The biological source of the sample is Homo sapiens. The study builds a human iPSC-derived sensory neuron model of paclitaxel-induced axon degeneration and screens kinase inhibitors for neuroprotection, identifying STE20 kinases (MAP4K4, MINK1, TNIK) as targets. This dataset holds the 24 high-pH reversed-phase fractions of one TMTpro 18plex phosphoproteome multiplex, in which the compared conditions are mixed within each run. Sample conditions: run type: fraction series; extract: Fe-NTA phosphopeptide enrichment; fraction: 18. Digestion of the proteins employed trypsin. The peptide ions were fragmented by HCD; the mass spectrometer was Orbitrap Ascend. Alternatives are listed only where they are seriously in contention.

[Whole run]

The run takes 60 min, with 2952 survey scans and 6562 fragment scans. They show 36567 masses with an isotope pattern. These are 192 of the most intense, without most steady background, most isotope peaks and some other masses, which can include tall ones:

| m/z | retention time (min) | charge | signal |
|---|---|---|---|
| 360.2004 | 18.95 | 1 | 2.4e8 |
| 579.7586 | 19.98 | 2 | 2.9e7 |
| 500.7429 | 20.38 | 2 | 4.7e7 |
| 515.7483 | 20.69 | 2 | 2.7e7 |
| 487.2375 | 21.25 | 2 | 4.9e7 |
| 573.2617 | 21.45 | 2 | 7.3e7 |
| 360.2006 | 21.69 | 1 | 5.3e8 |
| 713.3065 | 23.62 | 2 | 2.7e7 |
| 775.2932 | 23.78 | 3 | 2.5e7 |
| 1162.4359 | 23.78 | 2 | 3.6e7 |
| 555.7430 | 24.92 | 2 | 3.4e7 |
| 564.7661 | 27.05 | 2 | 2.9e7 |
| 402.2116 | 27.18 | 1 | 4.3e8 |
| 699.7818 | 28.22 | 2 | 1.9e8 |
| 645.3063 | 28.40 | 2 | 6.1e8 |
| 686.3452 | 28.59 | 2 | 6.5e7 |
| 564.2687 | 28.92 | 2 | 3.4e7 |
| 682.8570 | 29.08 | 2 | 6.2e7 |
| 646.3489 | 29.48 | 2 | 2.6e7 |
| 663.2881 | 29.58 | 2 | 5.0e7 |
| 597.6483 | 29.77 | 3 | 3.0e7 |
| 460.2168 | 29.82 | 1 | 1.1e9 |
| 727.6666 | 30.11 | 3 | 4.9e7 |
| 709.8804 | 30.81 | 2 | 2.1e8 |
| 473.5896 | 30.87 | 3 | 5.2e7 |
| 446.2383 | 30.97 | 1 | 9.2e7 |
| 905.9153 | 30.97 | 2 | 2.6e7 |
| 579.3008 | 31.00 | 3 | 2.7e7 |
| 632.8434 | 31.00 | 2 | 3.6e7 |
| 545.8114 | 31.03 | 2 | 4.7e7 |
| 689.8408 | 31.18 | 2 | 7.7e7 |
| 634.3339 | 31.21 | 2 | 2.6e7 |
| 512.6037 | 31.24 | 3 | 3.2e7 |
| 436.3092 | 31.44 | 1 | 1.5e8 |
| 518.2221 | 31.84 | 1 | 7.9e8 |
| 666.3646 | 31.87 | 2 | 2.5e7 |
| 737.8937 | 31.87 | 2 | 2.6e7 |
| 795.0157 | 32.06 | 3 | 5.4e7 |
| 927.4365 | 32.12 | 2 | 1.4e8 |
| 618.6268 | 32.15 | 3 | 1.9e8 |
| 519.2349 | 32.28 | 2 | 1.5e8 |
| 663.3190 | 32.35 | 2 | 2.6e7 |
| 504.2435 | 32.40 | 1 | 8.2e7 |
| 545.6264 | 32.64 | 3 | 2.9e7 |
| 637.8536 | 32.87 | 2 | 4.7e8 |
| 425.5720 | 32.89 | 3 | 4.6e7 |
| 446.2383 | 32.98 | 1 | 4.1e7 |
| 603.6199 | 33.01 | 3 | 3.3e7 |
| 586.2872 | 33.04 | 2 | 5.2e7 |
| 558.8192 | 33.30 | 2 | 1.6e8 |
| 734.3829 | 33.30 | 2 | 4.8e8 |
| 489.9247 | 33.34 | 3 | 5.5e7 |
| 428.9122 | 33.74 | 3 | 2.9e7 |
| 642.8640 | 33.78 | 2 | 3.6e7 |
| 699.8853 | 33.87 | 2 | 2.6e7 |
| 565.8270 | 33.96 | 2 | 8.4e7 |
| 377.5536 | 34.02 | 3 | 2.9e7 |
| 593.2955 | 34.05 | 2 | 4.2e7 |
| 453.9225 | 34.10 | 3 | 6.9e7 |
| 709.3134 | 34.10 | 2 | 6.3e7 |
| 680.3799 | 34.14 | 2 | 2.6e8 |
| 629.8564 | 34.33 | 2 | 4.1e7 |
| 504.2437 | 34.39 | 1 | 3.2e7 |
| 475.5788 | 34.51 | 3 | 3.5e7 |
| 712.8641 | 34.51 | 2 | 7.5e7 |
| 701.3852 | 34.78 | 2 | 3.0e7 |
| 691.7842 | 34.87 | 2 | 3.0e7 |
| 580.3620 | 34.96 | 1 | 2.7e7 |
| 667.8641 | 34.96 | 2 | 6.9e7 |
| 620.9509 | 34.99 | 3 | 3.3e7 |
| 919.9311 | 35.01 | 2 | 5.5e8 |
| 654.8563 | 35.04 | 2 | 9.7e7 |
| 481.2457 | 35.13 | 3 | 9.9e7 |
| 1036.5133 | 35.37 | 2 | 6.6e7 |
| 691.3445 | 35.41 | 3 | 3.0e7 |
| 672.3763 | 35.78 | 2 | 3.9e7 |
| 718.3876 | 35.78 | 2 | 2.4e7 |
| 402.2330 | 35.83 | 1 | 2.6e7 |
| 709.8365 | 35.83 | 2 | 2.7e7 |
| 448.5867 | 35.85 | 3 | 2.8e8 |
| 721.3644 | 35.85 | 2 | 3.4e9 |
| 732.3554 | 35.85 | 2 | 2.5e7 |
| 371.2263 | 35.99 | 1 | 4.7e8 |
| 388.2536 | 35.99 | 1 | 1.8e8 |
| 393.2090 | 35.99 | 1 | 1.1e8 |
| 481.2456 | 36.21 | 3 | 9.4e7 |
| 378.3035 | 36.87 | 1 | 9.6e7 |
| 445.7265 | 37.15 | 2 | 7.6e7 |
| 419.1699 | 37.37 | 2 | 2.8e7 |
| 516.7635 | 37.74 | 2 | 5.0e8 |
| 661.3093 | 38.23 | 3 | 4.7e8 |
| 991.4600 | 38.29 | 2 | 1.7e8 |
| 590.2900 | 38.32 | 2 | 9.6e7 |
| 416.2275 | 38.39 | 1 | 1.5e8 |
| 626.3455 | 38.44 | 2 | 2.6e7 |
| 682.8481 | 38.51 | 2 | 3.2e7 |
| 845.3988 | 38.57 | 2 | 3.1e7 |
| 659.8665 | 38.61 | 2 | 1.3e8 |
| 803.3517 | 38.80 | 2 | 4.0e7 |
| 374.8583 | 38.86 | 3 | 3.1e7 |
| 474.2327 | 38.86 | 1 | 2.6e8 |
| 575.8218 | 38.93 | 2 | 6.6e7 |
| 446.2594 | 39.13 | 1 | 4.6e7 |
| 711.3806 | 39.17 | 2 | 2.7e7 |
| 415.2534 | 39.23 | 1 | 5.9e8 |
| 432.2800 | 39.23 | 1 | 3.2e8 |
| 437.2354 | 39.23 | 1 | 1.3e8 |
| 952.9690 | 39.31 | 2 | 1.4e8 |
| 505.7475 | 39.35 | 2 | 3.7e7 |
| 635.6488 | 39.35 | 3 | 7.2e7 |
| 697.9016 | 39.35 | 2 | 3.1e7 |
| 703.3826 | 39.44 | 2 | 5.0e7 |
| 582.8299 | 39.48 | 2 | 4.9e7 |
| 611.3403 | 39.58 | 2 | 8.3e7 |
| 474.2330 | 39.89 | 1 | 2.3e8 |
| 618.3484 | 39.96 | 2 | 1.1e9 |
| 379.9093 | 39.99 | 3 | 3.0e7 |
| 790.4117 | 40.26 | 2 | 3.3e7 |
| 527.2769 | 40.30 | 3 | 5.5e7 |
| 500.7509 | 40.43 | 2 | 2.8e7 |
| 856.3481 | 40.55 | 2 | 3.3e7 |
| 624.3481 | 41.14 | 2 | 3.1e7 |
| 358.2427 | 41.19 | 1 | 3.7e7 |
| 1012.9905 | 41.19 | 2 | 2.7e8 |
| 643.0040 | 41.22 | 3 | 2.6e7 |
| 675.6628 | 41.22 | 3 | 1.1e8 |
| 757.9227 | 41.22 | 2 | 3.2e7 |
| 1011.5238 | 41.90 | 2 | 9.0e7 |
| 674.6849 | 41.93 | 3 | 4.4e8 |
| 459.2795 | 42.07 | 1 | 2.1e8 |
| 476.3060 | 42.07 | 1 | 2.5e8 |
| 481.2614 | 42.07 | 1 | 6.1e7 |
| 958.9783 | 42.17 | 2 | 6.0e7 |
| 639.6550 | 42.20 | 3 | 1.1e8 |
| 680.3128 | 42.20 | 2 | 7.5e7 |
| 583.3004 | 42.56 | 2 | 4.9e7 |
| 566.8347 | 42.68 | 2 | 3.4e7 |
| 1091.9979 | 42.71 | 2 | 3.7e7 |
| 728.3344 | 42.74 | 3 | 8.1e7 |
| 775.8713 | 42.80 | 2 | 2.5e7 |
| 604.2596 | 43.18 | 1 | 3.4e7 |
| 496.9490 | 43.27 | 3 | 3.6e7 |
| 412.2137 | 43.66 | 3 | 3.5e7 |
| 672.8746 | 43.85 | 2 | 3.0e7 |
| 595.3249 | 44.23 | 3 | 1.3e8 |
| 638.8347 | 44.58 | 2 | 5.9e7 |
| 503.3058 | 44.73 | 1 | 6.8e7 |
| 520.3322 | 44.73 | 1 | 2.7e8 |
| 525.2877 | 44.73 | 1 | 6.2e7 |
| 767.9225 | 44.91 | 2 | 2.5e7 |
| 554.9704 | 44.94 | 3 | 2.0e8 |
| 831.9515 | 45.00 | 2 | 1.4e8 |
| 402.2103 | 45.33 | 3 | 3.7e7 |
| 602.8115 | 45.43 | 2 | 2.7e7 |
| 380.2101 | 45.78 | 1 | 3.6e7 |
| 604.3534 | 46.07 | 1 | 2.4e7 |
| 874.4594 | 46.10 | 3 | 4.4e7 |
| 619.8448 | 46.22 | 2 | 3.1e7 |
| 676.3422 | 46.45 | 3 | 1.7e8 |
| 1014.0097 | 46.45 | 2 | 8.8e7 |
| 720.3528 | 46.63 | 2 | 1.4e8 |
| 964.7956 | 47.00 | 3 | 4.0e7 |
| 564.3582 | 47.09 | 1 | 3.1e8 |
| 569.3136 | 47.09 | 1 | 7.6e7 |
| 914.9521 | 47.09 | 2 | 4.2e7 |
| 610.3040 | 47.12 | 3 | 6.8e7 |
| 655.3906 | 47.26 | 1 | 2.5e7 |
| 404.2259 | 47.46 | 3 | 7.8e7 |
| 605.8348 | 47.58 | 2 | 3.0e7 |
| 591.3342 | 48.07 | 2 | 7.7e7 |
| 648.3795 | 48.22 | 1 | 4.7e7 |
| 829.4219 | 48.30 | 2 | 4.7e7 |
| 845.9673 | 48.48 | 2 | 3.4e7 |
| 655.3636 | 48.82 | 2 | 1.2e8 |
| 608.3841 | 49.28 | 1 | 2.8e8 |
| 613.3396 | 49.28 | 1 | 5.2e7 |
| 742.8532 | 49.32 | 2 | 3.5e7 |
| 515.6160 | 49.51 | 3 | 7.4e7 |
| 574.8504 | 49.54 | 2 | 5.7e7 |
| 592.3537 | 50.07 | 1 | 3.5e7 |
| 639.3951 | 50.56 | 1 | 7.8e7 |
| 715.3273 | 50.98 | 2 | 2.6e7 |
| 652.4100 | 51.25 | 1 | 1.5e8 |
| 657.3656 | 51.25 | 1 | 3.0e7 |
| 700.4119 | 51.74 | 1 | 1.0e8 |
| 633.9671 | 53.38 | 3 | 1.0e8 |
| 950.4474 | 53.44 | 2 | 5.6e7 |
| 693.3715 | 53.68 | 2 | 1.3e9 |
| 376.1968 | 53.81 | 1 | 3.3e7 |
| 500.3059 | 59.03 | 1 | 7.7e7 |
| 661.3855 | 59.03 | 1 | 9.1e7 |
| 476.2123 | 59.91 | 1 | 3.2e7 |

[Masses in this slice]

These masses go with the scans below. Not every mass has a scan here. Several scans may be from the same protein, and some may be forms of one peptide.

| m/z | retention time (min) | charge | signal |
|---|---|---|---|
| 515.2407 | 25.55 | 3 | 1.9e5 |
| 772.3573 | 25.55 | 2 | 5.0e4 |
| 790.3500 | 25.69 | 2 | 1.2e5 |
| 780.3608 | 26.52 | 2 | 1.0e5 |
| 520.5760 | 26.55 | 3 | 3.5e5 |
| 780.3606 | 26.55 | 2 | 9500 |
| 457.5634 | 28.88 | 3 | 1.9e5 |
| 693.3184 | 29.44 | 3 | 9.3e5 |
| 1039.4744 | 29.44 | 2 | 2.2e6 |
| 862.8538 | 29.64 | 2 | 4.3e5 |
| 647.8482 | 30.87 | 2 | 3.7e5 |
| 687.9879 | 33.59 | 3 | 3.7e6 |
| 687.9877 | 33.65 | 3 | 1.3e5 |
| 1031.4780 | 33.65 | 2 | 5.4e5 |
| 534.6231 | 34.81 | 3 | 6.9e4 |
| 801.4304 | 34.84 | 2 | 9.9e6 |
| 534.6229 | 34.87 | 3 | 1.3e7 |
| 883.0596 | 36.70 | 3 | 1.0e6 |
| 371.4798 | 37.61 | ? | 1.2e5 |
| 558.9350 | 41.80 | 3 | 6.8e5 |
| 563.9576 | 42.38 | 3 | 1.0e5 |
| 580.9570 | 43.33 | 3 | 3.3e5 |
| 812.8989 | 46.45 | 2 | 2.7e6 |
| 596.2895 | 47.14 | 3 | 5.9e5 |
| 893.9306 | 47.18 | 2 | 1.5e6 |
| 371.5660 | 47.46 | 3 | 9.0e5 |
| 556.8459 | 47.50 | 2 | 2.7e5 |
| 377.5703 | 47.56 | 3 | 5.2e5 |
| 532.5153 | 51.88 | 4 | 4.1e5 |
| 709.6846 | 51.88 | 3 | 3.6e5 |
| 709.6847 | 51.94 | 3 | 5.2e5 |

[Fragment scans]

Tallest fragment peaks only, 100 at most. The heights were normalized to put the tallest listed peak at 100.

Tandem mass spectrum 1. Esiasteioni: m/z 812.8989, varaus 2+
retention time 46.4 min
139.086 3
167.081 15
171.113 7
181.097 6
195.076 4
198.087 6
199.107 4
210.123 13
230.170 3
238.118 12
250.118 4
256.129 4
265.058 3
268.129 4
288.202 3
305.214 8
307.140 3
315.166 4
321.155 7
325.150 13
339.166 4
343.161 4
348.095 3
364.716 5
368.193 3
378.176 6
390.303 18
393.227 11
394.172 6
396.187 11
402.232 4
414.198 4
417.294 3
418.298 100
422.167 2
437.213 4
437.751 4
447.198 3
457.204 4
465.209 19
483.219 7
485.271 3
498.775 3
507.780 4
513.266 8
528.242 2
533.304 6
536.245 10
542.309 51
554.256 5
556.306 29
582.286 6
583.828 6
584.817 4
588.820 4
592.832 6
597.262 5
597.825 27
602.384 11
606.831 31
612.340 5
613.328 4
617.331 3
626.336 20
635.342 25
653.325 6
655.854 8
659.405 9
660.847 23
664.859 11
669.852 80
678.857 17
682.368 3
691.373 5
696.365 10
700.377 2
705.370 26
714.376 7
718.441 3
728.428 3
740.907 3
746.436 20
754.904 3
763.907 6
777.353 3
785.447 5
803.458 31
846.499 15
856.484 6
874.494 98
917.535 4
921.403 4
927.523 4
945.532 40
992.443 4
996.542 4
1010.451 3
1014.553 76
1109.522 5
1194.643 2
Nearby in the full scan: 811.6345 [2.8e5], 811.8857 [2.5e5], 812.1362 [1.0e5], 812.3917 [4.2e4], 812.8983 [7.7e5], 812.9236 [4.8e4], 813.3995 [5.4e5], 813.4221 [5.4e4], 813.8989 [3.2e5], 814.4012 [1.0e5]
Peptide: not identified

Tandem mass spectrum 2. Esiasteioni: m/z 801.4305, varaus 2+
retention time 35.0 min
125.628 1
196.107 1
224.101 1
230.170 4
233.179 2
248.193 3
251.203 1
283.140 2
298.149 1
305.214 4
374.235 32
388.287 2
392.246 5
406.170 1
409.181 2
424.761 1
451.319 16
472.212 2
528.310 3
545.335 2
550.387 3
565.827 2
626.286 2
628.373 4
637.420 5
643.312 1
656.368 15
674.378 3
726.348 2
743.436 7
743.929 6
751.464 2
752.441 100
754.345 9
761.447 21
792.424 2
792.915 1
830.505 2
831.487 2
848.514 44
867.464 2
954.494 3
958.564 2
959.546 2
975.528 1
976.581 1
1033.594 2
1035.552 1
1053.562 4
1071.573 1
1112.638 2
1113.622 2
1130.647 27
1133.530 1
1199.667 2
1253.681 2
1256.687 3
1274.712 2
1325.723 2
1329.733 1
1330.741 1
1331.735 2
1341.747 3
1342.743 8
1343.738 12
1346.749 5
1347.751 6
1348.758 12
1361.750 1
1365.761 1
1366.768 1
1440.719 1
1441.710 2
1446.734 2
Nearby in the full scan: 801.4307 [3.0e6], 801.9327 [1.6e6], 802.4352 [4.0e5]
Peptide: (tmtpro)-S(ph)PGQPNSVK(tmtpro)
Conf.: firm
From: RNA-binding protein 25 (RBM25, P49756)
Assignments: int(PGQ) 283.140 | tag ion 305.214 | y5(2+) 424.761 | y1 451.319 | b1 472.212 | b3-H3PO4 528.310 | y2 550.387 | y8(2+) 565.827 | b3 626.286 | y3 637.420 | b4-H3PO4 656.368 | a4 726.348 | y4 751.464 | precursor-H3PO4(2+) 752.441 | b4 754.345 | precursor-H2O(2+) 792.424 | precursor-NH3(2+) 792.915 | y5-H2O 830.505 | y5-NH3 831.487 | y5 848.514 | b6-H3PO4 867.464 | b7-H3PO4 954.494 | y6-H2O 958.564 | y6-NH3 959.546 | y6 976.581 | y7 1033.594 | b8-H3PO4 1053.562 | y8-H2O 1112.638 | y8-NH3 1113.622 | y8 1130.647 | b8-H2O 1133.530

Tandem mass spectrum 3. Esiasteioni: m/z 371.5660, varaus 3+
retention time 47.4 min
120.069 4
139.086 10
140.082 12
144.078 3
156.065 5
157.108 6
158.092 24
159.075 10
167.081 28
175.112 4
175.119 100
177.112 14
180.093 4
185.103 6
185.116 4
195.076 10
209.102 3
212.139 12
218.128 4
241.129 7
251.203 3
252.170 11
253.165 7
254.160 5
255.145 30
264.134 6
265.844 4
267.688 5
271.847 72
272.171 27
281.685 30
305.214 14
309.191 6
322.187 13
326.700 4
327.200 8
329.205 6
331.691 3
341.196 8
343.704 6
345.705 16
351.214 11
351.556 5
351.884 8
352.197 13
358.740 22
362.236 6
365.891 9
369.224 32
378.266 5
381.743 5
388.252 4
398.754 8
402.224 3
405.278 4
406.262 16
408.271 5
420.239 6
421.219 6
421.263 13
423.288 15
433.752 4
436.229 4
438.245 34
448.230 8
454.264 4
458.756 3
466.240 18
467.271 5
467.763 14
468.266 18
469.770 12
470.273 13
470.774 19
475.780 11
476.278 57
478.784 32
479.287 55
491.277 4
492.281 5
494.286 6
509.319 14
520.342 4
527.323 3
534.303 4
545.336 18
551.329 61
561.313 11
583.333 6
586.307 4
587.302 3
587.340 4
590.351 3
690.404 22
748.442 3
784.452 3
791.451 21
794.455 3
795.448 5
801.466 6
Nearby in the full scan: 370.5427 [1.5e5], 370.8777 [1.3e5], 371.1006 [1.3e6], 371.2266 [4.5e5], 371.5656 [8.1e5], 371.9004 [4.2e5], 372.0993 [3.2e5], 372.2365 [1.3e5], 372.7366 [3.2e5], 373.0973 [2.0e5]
Peptide: (tmtpro)-TRLS(-h2o)PPR
Conf.: good
From: RNA-binding protein 14 (RBM14, Q96PK6)
Assignments: y1-H2O 157.108 | y1-NH3 158.092 | y1 175.119 | y3(2+) 185.116 | y2-H2O 254.160 | y2-NH3 255.145 | int(S(-h2o)PP) 264.134 | y2 272.171 | b2(2+) 281.685 | tag ion 305.214 | y6-NH3(2+) 345.705 | y3-H2O 351.214 | y3-NH3 352.197 | precursor-NH3(3+) 365.891 | y3 369.224 | a1 378.266 | b1 406.262 | y4-H2O 420.239 | y4-NH3 421.219 | b5(2+) 421.263 | y4 438.245 | y5-NH3 534.303 | b2-NH3 545.336 | y5 551.329 | y6-NH3 690.404

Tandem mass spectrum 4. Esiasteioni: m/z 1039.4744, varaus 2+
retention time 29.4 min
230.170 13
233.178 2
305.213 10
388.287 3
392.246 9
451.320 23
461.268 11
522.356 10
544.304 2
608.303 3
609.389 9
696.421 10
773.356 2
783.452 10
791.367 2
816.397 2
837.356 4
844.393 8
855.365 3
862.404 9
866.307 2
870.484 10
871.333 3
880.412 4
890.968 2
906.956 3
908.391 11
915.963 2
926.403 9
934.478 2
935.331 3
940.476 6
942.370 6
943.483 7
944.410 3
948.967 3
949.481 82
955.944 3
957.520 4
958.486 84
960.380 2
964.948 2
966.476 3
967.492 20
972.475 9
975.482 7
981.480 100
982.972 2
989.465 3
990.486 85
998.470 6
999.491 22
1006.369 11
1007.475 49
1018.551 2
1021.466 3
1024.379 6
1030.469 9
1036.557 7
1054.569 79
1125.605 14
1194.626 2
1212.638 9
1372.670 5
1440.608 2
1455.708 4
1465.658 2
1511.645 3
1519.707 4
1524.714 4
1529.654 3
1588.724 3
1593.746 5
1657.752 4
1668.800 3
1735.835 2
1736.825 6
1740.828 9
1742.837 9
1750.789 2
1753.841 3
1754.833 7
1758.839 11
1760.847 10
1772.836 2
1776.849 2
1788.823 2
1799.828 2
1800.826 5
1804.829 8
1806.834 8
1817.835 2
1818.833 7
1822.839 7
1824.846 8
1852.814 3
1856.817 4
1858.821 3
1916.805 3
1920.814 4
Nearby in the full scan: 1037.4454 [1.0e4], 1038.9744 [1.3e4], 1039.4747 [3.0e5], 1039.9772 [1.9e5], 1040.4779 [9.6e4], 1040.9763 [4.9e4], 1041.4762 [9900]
Peptide: (tmtpro)-SS(ph)M(ox)C(cam)SAPSSSSSAK(tmtpro)
Conf.: firm
From: Protein MTSS 2 (MTSS2, Q765P7)
Assignments: tag ion 305.213 | b1 392.246 | y1 451.320 | b2-H3PO4 461.268 | y2 522.356 | b3-H3PO4 608.303 | y3 609.389 | y4 696.421 | y5 783.452 | b5-H3PO4 855.365 | b4 866.307 | y6 870.484 | b6-H3PO4 926.403 | b5-H2O 935.331 | y7 957.520 | b6-CH4SO 960.380 | precursor-H3PO4(2+) 990.486 | b6-H2O 1006.369 | precursor-CH4SO(2+) 1007.475 | b6 1024.379 | precursor-H2O(2+) 1030.469 | y8-H2O 1036.557 | y8 1054.569 | y9 1125.605 | y10-H2O 1194.626 | y10 1212.638 | y11 1372.670 | y12-CH4SO 1455.708 | y12 1519.707 | b13-H3PO4 1529.654 | y13-H3PO4 1588.724

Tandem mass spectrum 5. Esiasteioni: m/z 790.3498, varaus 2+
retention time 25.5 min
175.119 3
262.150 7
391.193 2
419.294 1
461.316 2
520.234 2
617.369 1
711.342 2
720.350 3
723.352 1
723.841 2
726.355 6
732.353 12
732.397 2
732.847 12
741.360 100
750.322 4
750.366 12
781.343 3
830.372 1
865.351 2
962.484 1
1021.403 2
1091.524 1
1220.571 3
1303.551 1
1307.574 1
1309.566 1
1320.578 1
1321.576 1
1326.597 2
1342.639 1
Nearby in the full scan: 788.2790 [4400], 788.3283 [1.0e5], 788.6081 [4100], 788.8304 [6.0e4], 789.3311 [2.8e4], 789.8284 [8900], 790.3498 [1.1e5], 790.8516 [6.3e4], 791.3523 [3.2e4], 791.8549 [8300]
Peptide: (tmtpro)-RS(ph)SDTEEESR
Conf.: tentative
Runners-up: (tmtpro)-RSS(ph)DTEEESR - tentative
From: Serine/Arginine-related protein 53 (RSRC1, Q96IZ7)
Assignments (best match): y1 175.119 | y2 262.150 | y3 391.193 | b1 461.316 | y4 520.234 | b3-H3PO4 617.369 | b4-H3PO4 732.397 | precursor-H3PO4(2+) 741.360 | y6 750.322 | precursor-H2O(2+) 781.343 | b4 830.372 | y7 865.351 | b6-H3PO4 962.484 | y9-H3PO4 1021.403 | b7-H3PO4 1091.524 | b8-H3PO4 1220.571

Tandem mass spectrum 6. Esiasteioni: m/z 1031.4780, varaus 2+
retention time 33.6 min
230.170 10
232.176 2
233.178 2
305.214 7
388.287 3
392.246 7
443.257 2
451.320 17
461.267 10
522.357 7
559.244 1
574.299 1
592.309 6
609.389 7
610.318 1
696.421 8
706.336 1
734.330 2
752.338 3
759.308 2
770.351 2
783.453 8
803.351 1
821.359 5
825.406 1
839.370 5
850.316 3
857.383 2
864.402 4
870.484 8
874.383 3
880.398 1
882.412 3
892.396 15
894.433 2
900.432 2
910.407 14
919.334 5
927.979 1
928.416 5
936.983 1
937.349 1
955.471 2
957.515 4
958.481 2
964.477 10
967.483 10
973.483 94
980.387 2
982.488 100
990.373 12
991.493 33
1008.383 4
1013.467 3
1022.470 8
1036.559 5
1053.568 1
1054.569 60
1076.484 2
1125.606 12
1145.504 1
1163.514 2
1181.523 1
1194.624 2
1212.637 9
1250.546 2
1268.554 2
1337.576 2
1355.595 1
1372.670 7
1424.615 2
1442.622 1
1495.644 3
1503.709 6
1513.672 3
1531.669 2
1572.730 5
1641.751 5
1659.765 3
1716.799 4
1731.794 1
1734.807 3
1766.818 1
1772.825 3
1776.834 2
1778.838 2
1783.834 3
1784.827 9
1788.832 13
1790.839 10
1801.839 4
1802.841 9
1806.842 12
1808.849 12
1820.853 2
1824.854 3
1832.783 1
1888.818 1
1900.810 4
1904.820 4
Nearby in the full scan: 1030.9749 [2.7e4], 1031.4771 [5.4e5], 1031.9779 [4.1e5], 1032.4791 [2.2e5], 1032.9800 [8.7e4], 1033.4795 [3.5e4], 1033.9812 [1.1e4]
Relative to scan 4, this peptide measures about 15.99 Da lighter. The peaks in common include scan 4's y4, y5, y6, y7, y8, y9, y10 and y11. Shifted by that mass: scan 4's b4 to 850.316, b6 to 1008.383, y12 to 1503.709.
Peptide: (tmtpro)-SS(ph)MC(cam)SAPSSSSSAK(tmtpro)
Conf.: firm
From: Protein MTSS 2 (MTSS2, Q765P7)
Assignments: tag ion 305.214 | b1 392.246 | y1 451.320 | b2-H3PO4 461.267 | y2 522.357 | b2 559.244 | b3-H3PO4 592.309 | y3 609.389 | y4 696.421 | b4-H3PO4 752.338 | y5 783.453 | b5-H3PO4 839.370 | b4 850.316 | y6 870.484 | b6-H3PO4 910.407 | b5-H2O 919.334 | b5 937.349 | y7 957.515 | a6 980.387 | precursor-H3PO4(2+) 982.488 | b6-H2O 990.373 | b6 1008.383 | precursor-H2O(2+) 1022.470 | y8-H2O 1036.559 | y8 1054.569 | y9 1125.606 | b9-H3PO4 1181.523 | y10-H2O 1194.624 | y10 1212.637 | b10-H3PO4 1268.554 | b11-H3PO4 1355.595 | y11 1372.670 | b12-H3PO4 1442.622 | y12 1503.709 | y13-H3PO4 1572.730

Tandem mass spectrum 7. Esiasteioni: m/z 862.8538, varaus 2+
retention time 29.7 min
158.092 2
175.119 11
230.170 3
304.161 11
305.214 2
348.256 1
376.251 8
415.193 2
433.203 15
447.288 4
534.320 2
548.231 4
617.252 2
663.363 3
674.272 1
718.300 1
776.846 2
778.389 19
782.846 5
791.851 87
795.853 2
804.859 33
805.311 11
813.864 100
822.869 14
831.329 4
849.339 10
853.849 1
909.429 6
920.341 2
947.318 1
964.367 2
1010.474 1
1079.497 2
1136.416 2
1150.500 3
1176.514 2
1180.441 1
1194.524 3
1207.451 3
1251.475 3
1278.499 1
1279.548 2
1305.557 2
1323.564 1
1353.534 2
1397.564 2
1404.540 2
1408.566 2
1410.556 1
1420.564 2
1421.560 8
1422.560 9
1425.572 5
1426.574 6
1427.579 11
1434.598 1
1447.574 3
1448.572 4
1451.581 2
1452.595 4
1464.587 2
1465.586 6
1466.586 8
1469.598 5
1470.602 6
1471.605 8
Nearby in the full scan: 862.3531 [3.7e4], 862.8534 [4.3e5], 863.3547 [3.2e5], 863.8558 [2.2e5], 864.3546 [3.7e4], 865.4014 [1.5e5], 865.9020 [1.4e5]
Peptide: (tmtpro)-AASEDMTS(ph)DEER
Conf.: firm
From: Protein capicua homolog (CIC, Q96RK0)
Assignments: y1-NH3 158.092 | y1 175.119 | y2 304.161 | tag ion 305.214 | a1 348.256 | b1 376.251 | y3-H2O 415.193 | y3 433.203 | b2 447.288 | b3 534.320 | y4 548.231 | y5-H3PO4 617.252 | b4 663.363 | y6-H3PO4 718.300 | b5 778.389 | precursor-H3PO4(2+) 813.864 | y7-H3PO4 849.339 | precursor-H2O(2+) 853.849 | b6 909.429 | y7 947.318 | y8-H3PO4 964.367 | b7 1010.474 | b8-H3PO4 1079.497 | y10-H3PO4 1180.441 | b9-H3PO4 1194.524 | y11-H3PO4 1251.475 | b10-H3PO4 1323.564

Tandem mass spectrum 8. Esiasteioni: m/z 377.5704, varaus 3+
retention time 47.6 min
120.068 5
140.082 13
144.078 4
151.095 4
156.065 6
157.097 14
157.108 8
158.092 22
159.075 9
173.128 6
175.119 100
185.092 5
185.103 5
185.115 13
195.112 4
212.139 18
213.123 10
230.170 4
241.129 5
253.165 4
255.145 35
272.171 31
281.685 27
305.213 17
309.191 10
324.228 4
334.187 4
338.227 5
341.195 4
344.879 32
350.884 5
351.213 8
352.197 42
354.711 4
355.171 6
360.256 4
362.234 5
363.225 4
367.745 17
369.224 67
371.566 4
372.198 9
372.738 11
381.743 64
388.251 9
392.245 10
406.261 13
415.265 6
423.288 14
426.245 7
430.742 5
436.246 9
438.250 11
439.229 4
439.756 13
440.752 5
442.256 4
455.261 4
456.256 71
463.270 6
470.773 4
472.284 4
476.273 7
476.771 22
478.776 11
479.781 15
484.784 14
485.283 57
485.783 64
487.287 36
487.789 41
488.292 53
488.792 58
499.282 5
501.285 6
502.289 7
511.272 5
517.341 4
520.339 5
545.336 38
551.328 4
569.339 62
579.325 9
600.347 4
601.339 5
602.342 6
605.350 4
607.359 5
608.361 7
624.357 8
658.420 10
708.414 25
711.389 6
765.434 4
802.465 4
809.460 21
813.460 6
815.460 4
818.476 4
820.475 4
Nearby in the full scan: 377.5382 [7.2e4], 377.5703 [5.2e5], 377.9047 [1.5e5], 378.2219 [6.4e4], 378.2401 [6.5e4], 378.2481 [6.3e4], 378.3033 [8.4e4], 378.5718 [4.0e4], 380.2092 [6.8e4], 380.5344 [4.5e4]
Relative to scan 3, the neutral mass is about 18.01 Da heavier. The peaks in common include scan 3's b1, b2(2+), y1, y2, y3 and y3(2+). Shifted by that mass: scan 3's y4 to 456.256, y5 to 569.339.
Peptide: (tmtpro)-TRLSPPR
Conf.: firm
From: RNA-binding protein 14 (RBM14, Q96PK6)
Assignments: int(SP-CO) 157.097 | y1-H2O 157.108 | y1-NH3 158.092 | y1 175.119 | int(SP) 185.092 | y3(2+) 185.115 | int(PP) 195.112 | y2-NH3 255.145 | y2 272.171 | b2(2+) 281.685 | tag ion 305.213 | b3(2+) 338.227 | y3-H2O 351.213 | y3-NH3 352.197 | y6-NH3(2+) 354.711 | y6(2+) 363.225 | y3 369.224 | precursor-H2O(3+) 371.566 | b4-H2O(2+) 372.738 | b4(2+) 381.743 | b1 406.261 | y4-H2O 438.250 | y4-NH3 439.229 | y4 456.256 | b2-NH3 545.336 | y5-H2O 551.328 | y5 569.339 | b3-NH3 658.420 | y6-NH3 708.414

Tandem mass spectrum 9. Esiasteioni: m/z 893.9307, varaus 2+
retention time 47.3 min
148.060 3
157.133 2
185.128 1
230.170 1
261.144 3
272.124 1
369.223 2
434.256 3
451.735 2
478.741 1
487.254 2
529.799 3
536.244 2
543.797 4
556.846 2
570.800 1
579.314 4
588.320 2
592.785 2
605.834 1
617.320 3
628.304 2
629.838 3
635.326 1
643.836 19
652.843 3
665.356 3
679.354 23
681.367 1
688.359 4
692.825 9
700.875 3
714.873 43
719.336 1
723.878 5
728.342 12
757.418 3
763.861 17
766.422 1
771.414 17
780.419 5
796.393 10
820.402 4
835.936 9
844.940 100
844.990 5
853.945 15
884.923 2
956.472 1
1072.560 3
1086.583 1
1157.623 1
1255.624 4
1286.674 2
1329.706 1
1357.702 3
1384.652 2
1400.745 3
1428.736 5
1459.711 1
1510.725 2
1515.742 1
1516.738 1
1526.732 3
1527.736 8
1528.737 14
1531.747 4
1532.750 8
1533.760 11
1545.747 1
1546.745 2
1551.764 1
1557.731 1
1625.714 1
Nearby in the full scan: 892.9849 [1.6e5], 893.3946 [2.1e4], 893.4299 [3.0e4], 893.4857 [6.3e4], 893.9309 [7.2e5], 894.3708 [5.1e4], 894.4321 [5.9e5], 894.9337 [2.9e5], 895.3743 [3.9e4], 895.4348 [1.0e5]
Peptide: (tmtpro)-ENS(ph)REALAEAALE
Conf.: firm
From: Na(+)/H(+) exchange regulatory cofactor NHE-RF1 (NHERF1, O14745)
Assignments: y1 148.060 | int(AL-CO) 157.133 | int(AL) 185.128 | y2 261.144 | int(AEA) 272.124 | b1 434.256 | b6-H3PO4(2+) 487.254 | b6(2+) 536.244 | b7-H3PO4(2+) 543.797 | b8-H3PO4(2+) 579.314 | b7(2+) 592.785 | b3-H3PO4 617.320 | b8(2+) 628.304 | b9-H3PO4(2+) 643.836 | b10-H3PO4(2+) 679.354 | b9(2+) 692.825 | b11-H3PO4(2+) 714.873 | b10-H2O(2+) 719.336 | b10(2+) 728.342 | b11(2+) 763.861 | b12-H3PO4(2+) 771.414 | b12(2+) 820.402 | precursor-H3PO4(2+) 844.940 | precursor-H2O(2+) 884.923 | y10 1072.560 | b7-H3PO4 1086.583 | b8-H3PO4 1157.623 | b9-H3PO4 1286.674 | b10-H3PO4 1357.702 | b9 1384.652 | b11-H3PO4 1428.736

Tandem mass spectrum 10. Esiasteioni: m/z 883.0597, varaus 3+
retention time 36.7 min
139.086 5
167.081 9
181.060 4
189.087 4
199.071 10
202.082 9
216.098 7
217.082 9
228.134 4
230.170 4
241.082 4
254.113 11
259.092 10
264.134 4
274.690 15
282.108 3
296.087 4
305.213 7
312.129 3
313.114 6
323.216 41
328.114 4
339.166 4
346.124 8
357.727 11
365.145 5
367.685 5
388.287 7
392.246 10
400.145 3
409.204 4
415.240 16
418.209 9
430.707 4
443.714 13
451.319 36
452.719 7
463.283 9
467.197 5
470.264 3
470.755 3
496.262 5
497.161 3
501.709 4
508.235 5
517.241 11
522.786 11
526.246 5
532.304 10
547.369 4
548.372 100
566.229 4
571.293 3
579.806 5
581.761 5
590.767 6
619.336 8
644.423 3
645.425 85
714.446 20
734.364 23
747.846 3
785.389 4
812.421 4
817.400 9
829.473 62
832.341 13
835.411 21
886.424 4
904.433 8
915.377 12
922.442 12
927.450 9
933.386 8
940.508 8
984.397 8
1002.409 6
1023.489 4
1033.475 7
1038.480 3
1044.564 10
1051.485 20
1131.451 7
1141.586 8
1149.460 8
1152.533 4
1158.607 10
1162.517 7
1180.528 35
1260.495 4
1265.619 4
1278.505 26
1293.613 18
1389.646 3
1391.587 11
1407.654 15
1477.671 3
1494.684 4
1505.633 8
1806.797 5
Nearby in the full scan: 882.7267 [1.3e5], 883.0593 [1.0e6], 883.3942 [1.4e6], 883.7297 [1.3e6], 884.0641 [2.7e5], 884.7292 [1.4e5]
Peptide: (tmtpro)-SAS(ph)SDTSEELNSQDS(ph)PPK(tmtpro)
Conf.: fair
Runners-up: (tmtpro)-SASS(ph)DTSEELNSQDS(ph)PPK(tmtpro) - speculative
From: Na(+)/H(+) exchange regulatory cofactor NHE-RF1 (NHERF1, O14745)
Assignments (best match): int(TS) 189.087 | int(DT-H2O) 199.071 | int(NS) 202.082 | int(SQ) 216.098 | int(DT) 217.082 | int(LN) 228.134 | int(EE-H2O) 241.082 | int(EE) 259.092 | y2(2+) 274.690 | tag ion 305.213 | y3(2+) 323.216 | int(SEE-H2O) 328.114 | int(SEE) 346.124 | y4-H3PO4(2+) 357.727 | b1 392.246 | y5-H3PO4(2+) 415.240 | y1 451.319 | b2 463.283 | y7-H3PO4(2+) 522.786 | b3-H3PO4 532.304 | y2 548.372 | y8-H3PO4(2+) 579.806 | b4-H3PO4 619.336 | y3 645.425 | y4-H3PO4 714.446 | b5-H3PO4 734.364 | y4 812.421 | y5-H3PO4 829.473 | b5 832.341 | b6-H3PO4 835.411 | b6-H2O 915.377 | b7-H3PO4 922.442 | y5 927.450 | b6 933.386 | b7-H2O 1002.409 | y6-NH3 1038.480 | y7-H3PO4 1044.564 | b8-H3PO4 1051.485 | b8-H2O 1131.451 | b8 1149.460 | y8-H3PO4 1158.607 | b9-H3PO4 1180.528 | b9-H2O 1260.495 | b9 1278.505 | b10-H3PO4 1293.613 | b10 1391.587 | b11-H3PO4 1407.654 | b12-H3PO4 1494.684 | b11 1505.633

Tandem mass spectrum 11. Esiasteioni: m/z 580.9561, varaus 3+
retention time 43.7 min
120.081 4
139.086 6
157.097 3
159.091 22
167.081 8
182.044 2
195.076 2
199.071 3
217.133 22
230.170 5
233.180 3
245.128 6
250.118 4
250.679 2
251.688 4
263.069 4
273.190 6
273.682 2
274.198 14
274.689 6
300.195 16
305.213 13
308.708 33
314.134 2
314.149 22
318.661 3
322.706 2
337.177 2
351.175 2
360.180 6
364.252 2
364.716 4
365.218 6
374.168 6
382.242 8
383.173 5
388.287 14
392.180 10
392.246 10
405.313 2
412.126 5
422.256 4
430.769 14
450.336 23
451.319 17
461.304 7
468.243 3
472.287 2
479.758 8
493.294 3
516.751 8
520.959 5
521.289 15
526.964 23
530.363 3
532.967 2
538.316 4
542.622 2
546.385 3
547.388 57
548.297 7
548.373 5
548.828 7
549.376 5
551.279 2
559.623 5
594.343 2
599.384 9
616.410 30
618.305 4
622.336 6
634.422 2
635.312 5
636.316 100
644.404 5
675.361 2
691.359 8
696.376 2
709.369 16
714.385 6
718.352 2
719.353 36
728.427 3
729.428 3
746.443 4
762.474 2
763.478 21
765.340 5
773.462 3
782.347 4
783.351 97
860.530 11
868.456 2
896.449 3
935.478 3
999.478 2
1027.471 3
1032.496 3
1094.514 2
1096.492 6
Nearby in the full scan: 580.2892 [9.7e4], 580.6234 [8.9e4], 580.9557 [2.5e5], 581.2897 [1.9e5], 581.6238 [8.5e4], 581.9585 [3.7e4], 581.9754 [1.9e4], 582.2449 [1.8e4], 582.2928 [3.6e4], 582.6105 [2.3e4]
Peptide: (tmtpro)-SEDM(ox)DFENK(tmtpro) isolated at M+2
Conf.: good
From: Chromodomain-helicase-DNA-binding protein 6 (CHD6, Q8TD26)
Assignments: imm. F 120.081 | tag ion 305.213 | a1 364.252 | b1 392.246 | y1 451.319 | a2 493.294 | b2 521.289 | b3-H2O 618.305 | b3 636.316 | b4-CH4SO 719.353 | b4-H2O 765.340 | b4 783.351

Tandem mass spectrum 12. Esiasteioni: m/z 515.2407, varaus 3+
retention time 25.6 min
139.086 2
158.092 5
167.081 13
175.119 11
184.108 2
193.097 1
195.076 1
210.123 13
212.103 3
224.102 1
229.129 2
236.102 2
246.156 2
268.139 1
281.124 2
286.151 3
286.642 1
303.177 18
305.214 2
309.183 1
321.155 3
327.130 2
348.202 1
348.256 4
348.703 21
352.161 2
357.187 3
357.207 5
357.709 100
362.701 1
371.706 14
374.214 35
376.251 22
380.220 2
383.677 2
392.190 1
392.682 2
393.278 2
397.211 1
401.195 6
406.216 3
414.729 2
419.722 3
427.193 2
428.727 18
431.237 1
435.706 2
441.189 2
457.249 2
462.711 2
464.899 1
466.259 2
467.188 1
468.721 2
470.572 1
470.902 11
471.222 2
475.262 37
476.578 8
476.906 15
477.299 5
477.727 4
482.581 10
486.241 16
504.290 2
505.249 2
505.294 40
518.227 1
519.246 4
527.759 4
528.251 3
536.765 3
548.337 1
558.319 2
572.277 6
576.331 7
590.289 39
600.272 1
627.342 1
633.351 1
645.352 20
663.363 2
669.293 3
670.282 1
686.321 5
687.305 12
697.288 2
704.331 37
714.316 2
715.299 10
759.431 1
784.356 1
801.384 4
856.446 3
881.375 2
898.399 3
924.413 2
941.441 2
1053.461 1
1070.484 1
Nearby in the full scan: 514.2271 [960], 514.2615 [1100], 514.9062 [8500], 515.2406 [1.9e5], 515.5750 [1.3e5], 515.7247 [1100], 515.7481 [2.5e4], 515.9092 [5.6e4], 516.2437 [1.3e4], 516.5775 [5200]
Peptide: (tmtpro)-AEAS(ph)PNDTAGAR
Conf.: firm
From: Protein capicua homolog (CIC, Q96RK0)
Assignments: y1-NH3 158.092 | y1 175.119 | int(PN-CO) 184.108 | int(PN) 212.103 | y2-NH3 229.129 | y2 246.156 | y3-NH3 286.151 | y6-H2O(2+) 286.642 | y3 303.177 | tag ion 305.214 | int(PND) 327.130 | a1 348.256 | y4-NH3 357.187 | y4 374.214 | b1 376.251 | y8-H2O(2+) 392.190 | y8-NH3(2+) 392.682 | y8(2+) 401.195 | y9-H3PO4(2+) 435.706 | y5-H2O 457.249 | y10-H3PO4(2+) 471.222 | y5 475.262 | a2 477.299 | precursor-H3PO4(3+) 482.581 | b2 505.294 | a3 548.337 | b3-H2O 558.319 | y6-H2O 572.277 | b3 576.331 | y6 590.289 | b4-H3PO4 645.352 | y7-H2O 686.321 | y7-NH3 687.305 | y7 704.331 | y8-NH3 784.356 | y8 801.384 | b6-H3PO4 856.446 | y10-H3PO4 941.441 | y11-H3PO4 1070.484

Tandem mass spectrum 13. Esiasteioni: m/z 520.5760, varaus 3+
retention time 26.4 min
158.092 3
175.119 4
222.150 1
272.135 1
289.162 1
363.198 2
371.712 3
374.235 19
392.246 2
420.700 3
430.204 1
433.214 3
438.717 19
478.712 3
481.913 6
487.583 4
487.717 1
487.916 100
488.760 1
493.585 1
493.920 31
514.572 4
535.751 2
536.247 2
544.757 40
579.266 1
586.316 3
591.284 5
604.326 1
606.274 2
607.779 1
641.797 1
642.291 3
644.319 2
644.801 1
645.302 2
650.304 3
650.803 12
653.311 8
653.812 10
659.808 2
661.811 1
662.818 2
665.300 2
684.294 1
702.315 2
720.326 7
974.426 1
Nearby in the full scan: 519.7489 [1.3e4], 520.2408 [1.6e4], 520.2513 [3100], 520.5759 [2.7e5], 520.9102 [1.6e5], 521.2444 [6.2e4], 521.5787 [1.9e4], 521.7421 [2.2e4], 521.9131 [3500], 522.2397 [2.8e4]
Peptide: (tmtpro)-S(ph)PDREASGSGGR
Conf.: firm
From: NF-kappa-B-activating protein (NKAP, Q8N5F7)
Assignments: y1-NH3 158.092 | y1 175.119 | y3-NH3 272.135 | y3 289.162 | b4-H3PO4(2+) 371.712 | b4(2+) 420.700 | y9-NH3(2+) 430.204 | y5 433.214 | y9(2+) 438.717 | y10-NH3(2+) 487.717 | precursor-H3PO4(3+) 487.916 | precursor-H2O(3+) 514.572 | y11-H2O(2+) 535.751 | y11-NH3(2+) 536.247 | y11(2+) 544.757 | b3-H3PO4 586.316 | y7 591.284 | b11-H3PO4(2+) 644.319 | b3 684.294 | y8-H2O 702.315 | y8 720.326 | y10-NH3 974.426

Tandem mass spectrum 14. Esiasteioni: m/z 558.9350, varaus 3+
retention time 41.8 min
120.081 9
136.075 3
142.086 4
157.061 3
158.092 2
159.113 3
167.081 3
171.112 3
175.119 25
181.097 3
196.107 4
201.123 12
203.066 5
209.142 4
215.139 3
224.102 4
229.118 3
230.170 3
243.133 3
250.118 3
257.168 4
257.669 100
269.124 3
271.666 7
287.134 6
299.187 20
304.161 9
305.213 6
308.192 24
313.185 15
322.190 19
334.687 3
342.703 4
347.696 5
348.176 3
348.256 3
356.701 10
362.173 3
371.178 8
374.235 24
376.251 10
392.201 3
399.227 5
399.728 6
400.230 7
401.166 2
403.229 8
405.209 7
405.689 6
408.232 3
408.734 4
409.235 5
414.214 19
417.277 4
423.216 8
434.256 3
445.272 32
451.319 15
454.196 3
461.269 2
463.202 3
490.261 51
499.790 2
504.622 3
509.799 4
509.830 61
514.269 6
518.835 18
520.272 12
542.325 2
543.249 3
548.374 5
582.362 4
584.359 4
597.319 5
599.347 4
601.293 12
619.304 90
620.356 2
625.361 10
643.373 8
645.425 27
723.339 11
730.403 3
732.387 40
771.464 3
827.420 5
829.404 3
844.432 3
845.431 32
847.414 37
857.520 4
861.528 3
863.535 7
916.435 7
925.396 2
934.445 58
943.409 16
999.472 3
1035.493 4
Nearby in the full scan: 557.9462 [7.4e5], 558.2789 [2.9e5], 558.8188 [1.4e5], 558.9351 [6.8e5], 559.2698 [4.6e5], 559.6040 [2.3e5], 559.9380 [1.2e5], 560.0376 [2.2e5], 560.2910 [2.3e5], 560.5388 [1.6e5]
Peptide: (tmtpro)-AS(ph)PTSDIESVER
Conf.: firm
From: DDB1- and CUL4-associated factor 5 (DCAF5, Q96JK2)
Assignments: y1-NH3 158.092 | y1 175.119 | int(DI-CO) 201.123 | int(SD) 203.066 | int(IE-CO) 215.139 | int(DI) 229.118 | int(IE) 243.133 | y2-NH3 287.134 | y2 304.161 | tag ion 305.213 | a1 348.256 | b1 376.251 | int(PTSD) 401.166 | y3 403.229 | b2-H3PO4 445.272 | y4 490.261 | b3-H3PO4 542.325 | b2 543.249 | y5-H2O 601.293 | y5 619.304 | b4-H3PO4 643.373 | b4-H2O 723.339 | b5-H3PO4 730.403 | y6 732.387 | y7-H2O 829.404 | b6-H3PO4 845.431 | y7 847.414 | y8-H2O 916.435 | b6-H2O 925.396 | y8 934.445 | b6 943.409 | y9 1035.493

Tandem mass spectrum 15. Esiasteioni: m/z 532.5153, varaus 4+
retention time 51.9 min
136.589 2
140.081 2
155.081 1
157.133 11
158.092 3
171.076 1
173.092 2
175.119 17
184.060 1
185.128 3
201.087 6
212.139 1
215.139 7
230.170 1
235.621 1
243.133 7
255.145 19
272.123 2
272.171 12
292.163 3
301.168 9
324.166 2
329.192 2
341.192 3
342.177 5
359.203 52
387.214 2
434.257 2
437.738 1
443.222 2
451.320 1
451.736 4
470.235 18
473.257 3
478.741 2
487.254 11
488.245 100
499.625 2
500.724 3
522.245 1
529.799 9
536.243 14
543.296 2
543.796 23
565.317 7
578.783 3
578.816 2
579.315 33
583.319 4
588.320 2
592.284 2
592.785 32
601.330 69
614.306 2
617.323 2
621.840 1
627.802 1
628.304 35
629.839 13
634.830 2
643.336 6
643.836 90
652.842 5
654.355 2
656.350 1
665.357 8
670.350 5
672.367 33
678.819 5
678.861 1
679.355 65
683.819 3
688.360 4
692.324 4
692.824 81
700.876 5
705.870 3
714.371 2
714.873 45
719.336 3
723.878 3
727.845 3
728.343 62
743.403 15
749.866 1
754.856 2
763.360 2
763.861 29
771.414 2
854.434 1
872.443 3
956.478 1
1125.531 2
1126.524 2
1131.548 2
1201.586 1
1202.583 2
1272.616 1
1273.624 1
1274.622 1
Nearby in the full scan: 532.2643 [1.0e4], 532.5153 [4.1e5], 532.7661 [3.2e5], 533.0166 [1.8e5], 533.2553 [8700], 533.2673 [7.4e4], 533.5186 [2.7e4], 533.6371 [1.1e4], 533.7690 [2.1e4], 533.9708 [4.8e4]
Against scan 9, the neutral mass is about 340.19 Da heavier. The peaks in common include scan 9's b1, b6(2+), b7(2+), b8(2+), b9(2+), b10(2+) and b11(2+). Shifted by that mass: that scan's y1 to 488.245 (y4 here), y2 to 601.330 (y5 here).
Peptide: (tmtpro)-ENS(ph)REALAEAALESPR
Conf.: firm
From: Na(+)/H(+) exchange regulatory cofactor NHE-RF1 (NHERF1, O14745)
Assignments: y2(2+) 136.589 | int(AL-CO) 157.133 | y1-NH3 158.092 | int(EA-CO) 173.092 | y1 175.119 | int(AL) 185.128 | int(EA) 201.087 | int(LE-CO) 215.139 | y4-H2O(2+) 235.621 | int(LE) 243.133 | y2-NH3 255.145 | int(AEA) 272.123 | y2 272.171 | y5-H2O(2+) 292.163 | y5(2+) 301.168 | y3-H2O 341.192 | y3-NH3 342.177 | y3 359.203 | b4-H3PO4(2+) 387.214 | b1 434.257 | b5-H3PO4(2+) 451.736 | y4-H2O 470.235 | b6-H3PO4(2+) 487.254 | y4 488.245 | b5(2+) 500.724 | b6(2+) 536.243 | b7-H3PO4(2+) 543.796 | b8-H3PO4(2+) 579.315 | y5-H2O 583.319 | b7(2+) 592.785 | y5 601.330 | b3-H3PO4 617.323 | b8(2+) 628.304 | b9-H3PO4(2+) 643.836 | y6-H2O 654.355 | y6 672.367 | b10-H3PO4(2+) 679.355 | b9-H2O(2+) 683.819 | b9(2+) 692.824 | b11-H3PO4(2+) 714.873 | b10-H2O(2+) 719.336 | b10(2+) 728.343 | y7 743.403 | b11-H2O(2+) 754.856 | b11(2+) 763.861 | b12-H3PO4(2+) 771.414 | y8-H2O 854.434 | y8 872.443

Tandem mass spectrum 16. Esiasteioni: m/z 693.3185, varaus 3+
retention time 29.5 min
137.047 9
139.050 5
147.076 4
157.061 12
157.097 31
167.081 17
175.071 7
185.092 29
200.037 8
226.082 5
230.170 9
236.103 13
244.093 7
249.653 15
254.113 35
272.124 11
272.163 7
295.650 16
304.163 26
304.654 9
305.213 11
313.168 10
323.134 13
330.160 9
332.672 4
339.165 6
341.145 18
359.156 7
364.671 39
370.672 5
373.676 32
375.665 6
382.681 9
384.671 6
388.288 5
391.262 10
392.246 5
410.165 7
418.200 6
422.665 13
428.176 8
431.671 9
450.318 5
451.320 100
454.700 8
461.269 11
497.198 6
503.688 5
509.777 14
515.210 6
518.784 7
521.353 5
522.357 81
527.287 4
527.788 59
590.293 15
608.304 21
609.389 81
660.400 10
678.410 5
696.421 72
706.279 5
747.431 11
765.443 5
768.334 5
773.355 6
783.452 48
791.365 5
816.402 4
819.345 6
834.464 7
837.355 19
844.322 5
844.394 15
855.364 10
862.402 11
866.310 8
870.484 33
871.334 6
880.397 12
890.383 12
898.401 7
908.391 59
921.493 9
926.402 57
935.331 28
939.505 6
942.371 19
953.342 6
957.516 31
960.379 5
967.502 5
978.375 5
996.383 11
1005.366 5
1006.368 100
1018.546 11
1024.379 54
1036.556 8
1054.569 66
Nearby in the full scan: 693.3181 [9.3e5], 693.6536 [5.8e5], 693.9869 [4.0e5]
The same neutral mass as scan 4, in a different charge state and at about the same time. Shared peaks include that scan's y1, y2, y3, y4, y5, y6, y7 and y8.
Peptide: (tmtpro)-SS(ph)M(ox)C(cam)SAPSSSSSAK(tmtpro)
Conf.: good
Runners-up: (tmtpro)-S(ph)SM(ox)C(cam)SAPSSSSSAK(tmtpro) - speculative
From: Protein MTSS 2 (MTSS2, Q765P7)
Assignments (best match): int(SS-CO) 147.076 | int(SS-H2O) 157.061 | int(PS-CO) 157.097 | int(PS-H2O) 167.081 | int(SS) 175.071 | int(PS) 185.092 | int(PSS-H2O) 254.113 | int(PSS) 272.124 | tag ion 305.213 | int(PSSS) 359.156 | b1 392.246 | y1 451.320 | b2-H3PO4 461.269 | y8-H2O(2+) 518.784 | y2 522.357 | y8(2+) 527.788 | b3-H3PO4 608.304 | y3 609.389 | y4-H2O 678.410 | y4 696.421 | b3 706.279 | y5-H2O 765.443 | b4-H3PO4 768.334 | y5 783.452 | b5-H3PO4 855.364 | b4 866.310 | y6 870.484 | b6-H3PO4 926.402 | b5-H2O 935.331 | y7-H2O 939.505 | b5 953.342 | y7 957.516 | b6-CH4SO 960.379 | a6 996.383 | b6-H2O 1006.368 | b6 1024.379 | y8-H2O 1036.556 | y8 1054.569

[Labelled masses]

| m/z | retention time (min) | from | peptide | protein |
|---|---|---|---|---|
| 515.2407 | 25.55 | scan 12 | (tmtpro)-AEAS(ph)PNDTAGAR | CIC |
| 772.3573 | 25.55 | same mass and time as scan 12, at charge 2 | (tmtpro)-AEAS(ph)PNDTAGAR | CIC |
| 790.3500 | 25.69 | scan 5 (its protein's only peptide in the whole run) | (tmtpro)-RS(ph)SDTEEESR (site uncertain) | RSRC1 (rests on one peptide) |
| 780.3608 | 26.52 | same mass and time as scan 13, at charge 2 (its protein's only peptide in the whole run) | (tmtpro)-S(ph)PDREASGSGGR | NKAP (rests on one peptide) |
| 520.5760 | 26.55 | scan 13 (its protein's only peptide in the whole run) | (tmtpro)-S(ph)PDREASGSGGR | NKAP (rests on one peptide) |
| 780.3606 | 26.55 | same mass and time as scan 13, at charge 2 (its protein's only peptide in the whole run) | (tmtpro)-S(ph)PDREASGSGGR | NKAP (rests on one peptide) |
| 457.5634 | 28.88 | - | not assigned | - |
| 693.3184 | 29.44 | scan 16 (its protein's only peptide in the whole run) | (tmtpro)-SS(ph)M(ox)C(cam)SAPSSSSSAK(tmtpro) (site uncertain) | MTSS2 (rests on one peptide) |
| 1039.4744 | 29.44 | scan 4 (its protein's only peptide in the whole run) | (tmtpro)-SS(ph)M(ox)C(cam)SAPSSSSSAK(tmtpro) | MTSS2 (rests on one peptide) |
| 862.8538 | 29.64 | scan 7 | (tmtpro)-AASEDMTS(ph)DEER | CIC |
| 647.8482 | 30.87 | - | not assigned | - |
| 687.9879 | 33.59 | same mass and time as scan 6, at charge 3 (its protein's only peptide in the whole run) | (tmtpro)-SS(ph)MC(cam)SAPSSSSSAK(tmtpro) | MTSS2 (rests on one peptide) |
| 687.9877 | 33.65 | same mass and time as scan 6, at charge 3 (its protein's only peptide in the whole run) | (tmtpro)-SS(ph)MC(cam)SAPSSSSSAK(tmtpro) | MTSS2 (rests on one peptide) |
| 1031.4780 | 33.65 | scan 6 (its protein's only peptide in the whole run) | (tmtpro)-SS(ph)MC(cam)SAPSSSSSAK(tmtpro) | MTSS2 (rests on one peptide) |
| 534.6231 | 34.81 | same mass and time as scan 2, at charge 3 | (tmtpro)-S(ph)PGQPNSVK(tmtpro) | RBM25 |
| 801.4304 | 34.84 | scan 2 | (tmtpro)-S(ph)PGQPNSVK(tmtpro) | RBM25 |
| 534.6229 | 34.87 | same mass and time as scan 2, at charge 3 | (tmtpro)-S(ph)PGQPNSVK(tmtpro) | RBM25 |
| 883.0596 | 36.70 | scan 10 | (tmtpro)-SAS(ph)SDTSEELNSQDS(ph)PPK(tmtpro) (site uncertain) | NHERF1 |
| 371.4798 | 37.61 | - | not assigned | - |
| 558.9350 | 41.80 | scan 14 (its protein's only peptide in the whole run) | (tmtpro)-AS(ph)PTSDIESVER | DCAF5 (rests on one peptide) |
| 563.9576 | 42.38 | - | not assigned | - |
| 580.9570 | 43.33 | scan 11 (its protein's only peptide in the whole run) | (tmtpro)-SEDM(ox)DFENK(tmtpro) isolated at M+2 | CHD6 (rests on one peptide) |
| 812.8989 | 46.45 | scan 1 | not assigned | - |
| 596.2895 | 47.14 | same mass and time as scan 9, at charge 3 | (tmtpro)-ENS(ph)REALAEAALE | NHERF1 |
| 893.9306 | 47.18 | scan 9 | (tmtpro)-ENS(ph)REALAEAALE | NHERF1 |
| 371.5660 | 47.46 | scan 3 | (tmtpro)-TRLS(-h2o)PPR | RBM14 |
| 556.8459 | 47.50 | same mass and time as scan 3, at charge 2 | (tmtpro)-TRLS(-h2o)PPR | RBM14 |
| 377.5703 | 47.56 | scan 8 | (tmtpro)-TRLSPPR | RBM14 |
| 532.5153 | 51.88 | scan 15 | (tmtpro)-ENS(ph)REALAEAALESPR | NHERF1 |
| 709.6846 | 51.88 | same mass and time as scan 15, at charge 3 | (tmtpro)-ENS(ph)REALAEAALESPR | NHERF1 |
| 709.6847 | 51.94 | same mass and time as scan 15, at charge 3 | (tmtpro)-ENS(ph)REALAEAALESPR | NHERF1 |

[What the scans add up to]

- Scans 7 and 12: 2 peptides of Protein capicua homolog (CIC, Q96RK0). These scans cover residues 1338-1349 and 1606-1617 of its 2517 residues.
- Scans 9, 10 and 15: 3 peptides of Na(+)/H(+) exchange regulatory cofactor NHE-RF1 (NHERF1, O14745). These scans cover residues 267-282 and 288-305 of its 358 residues.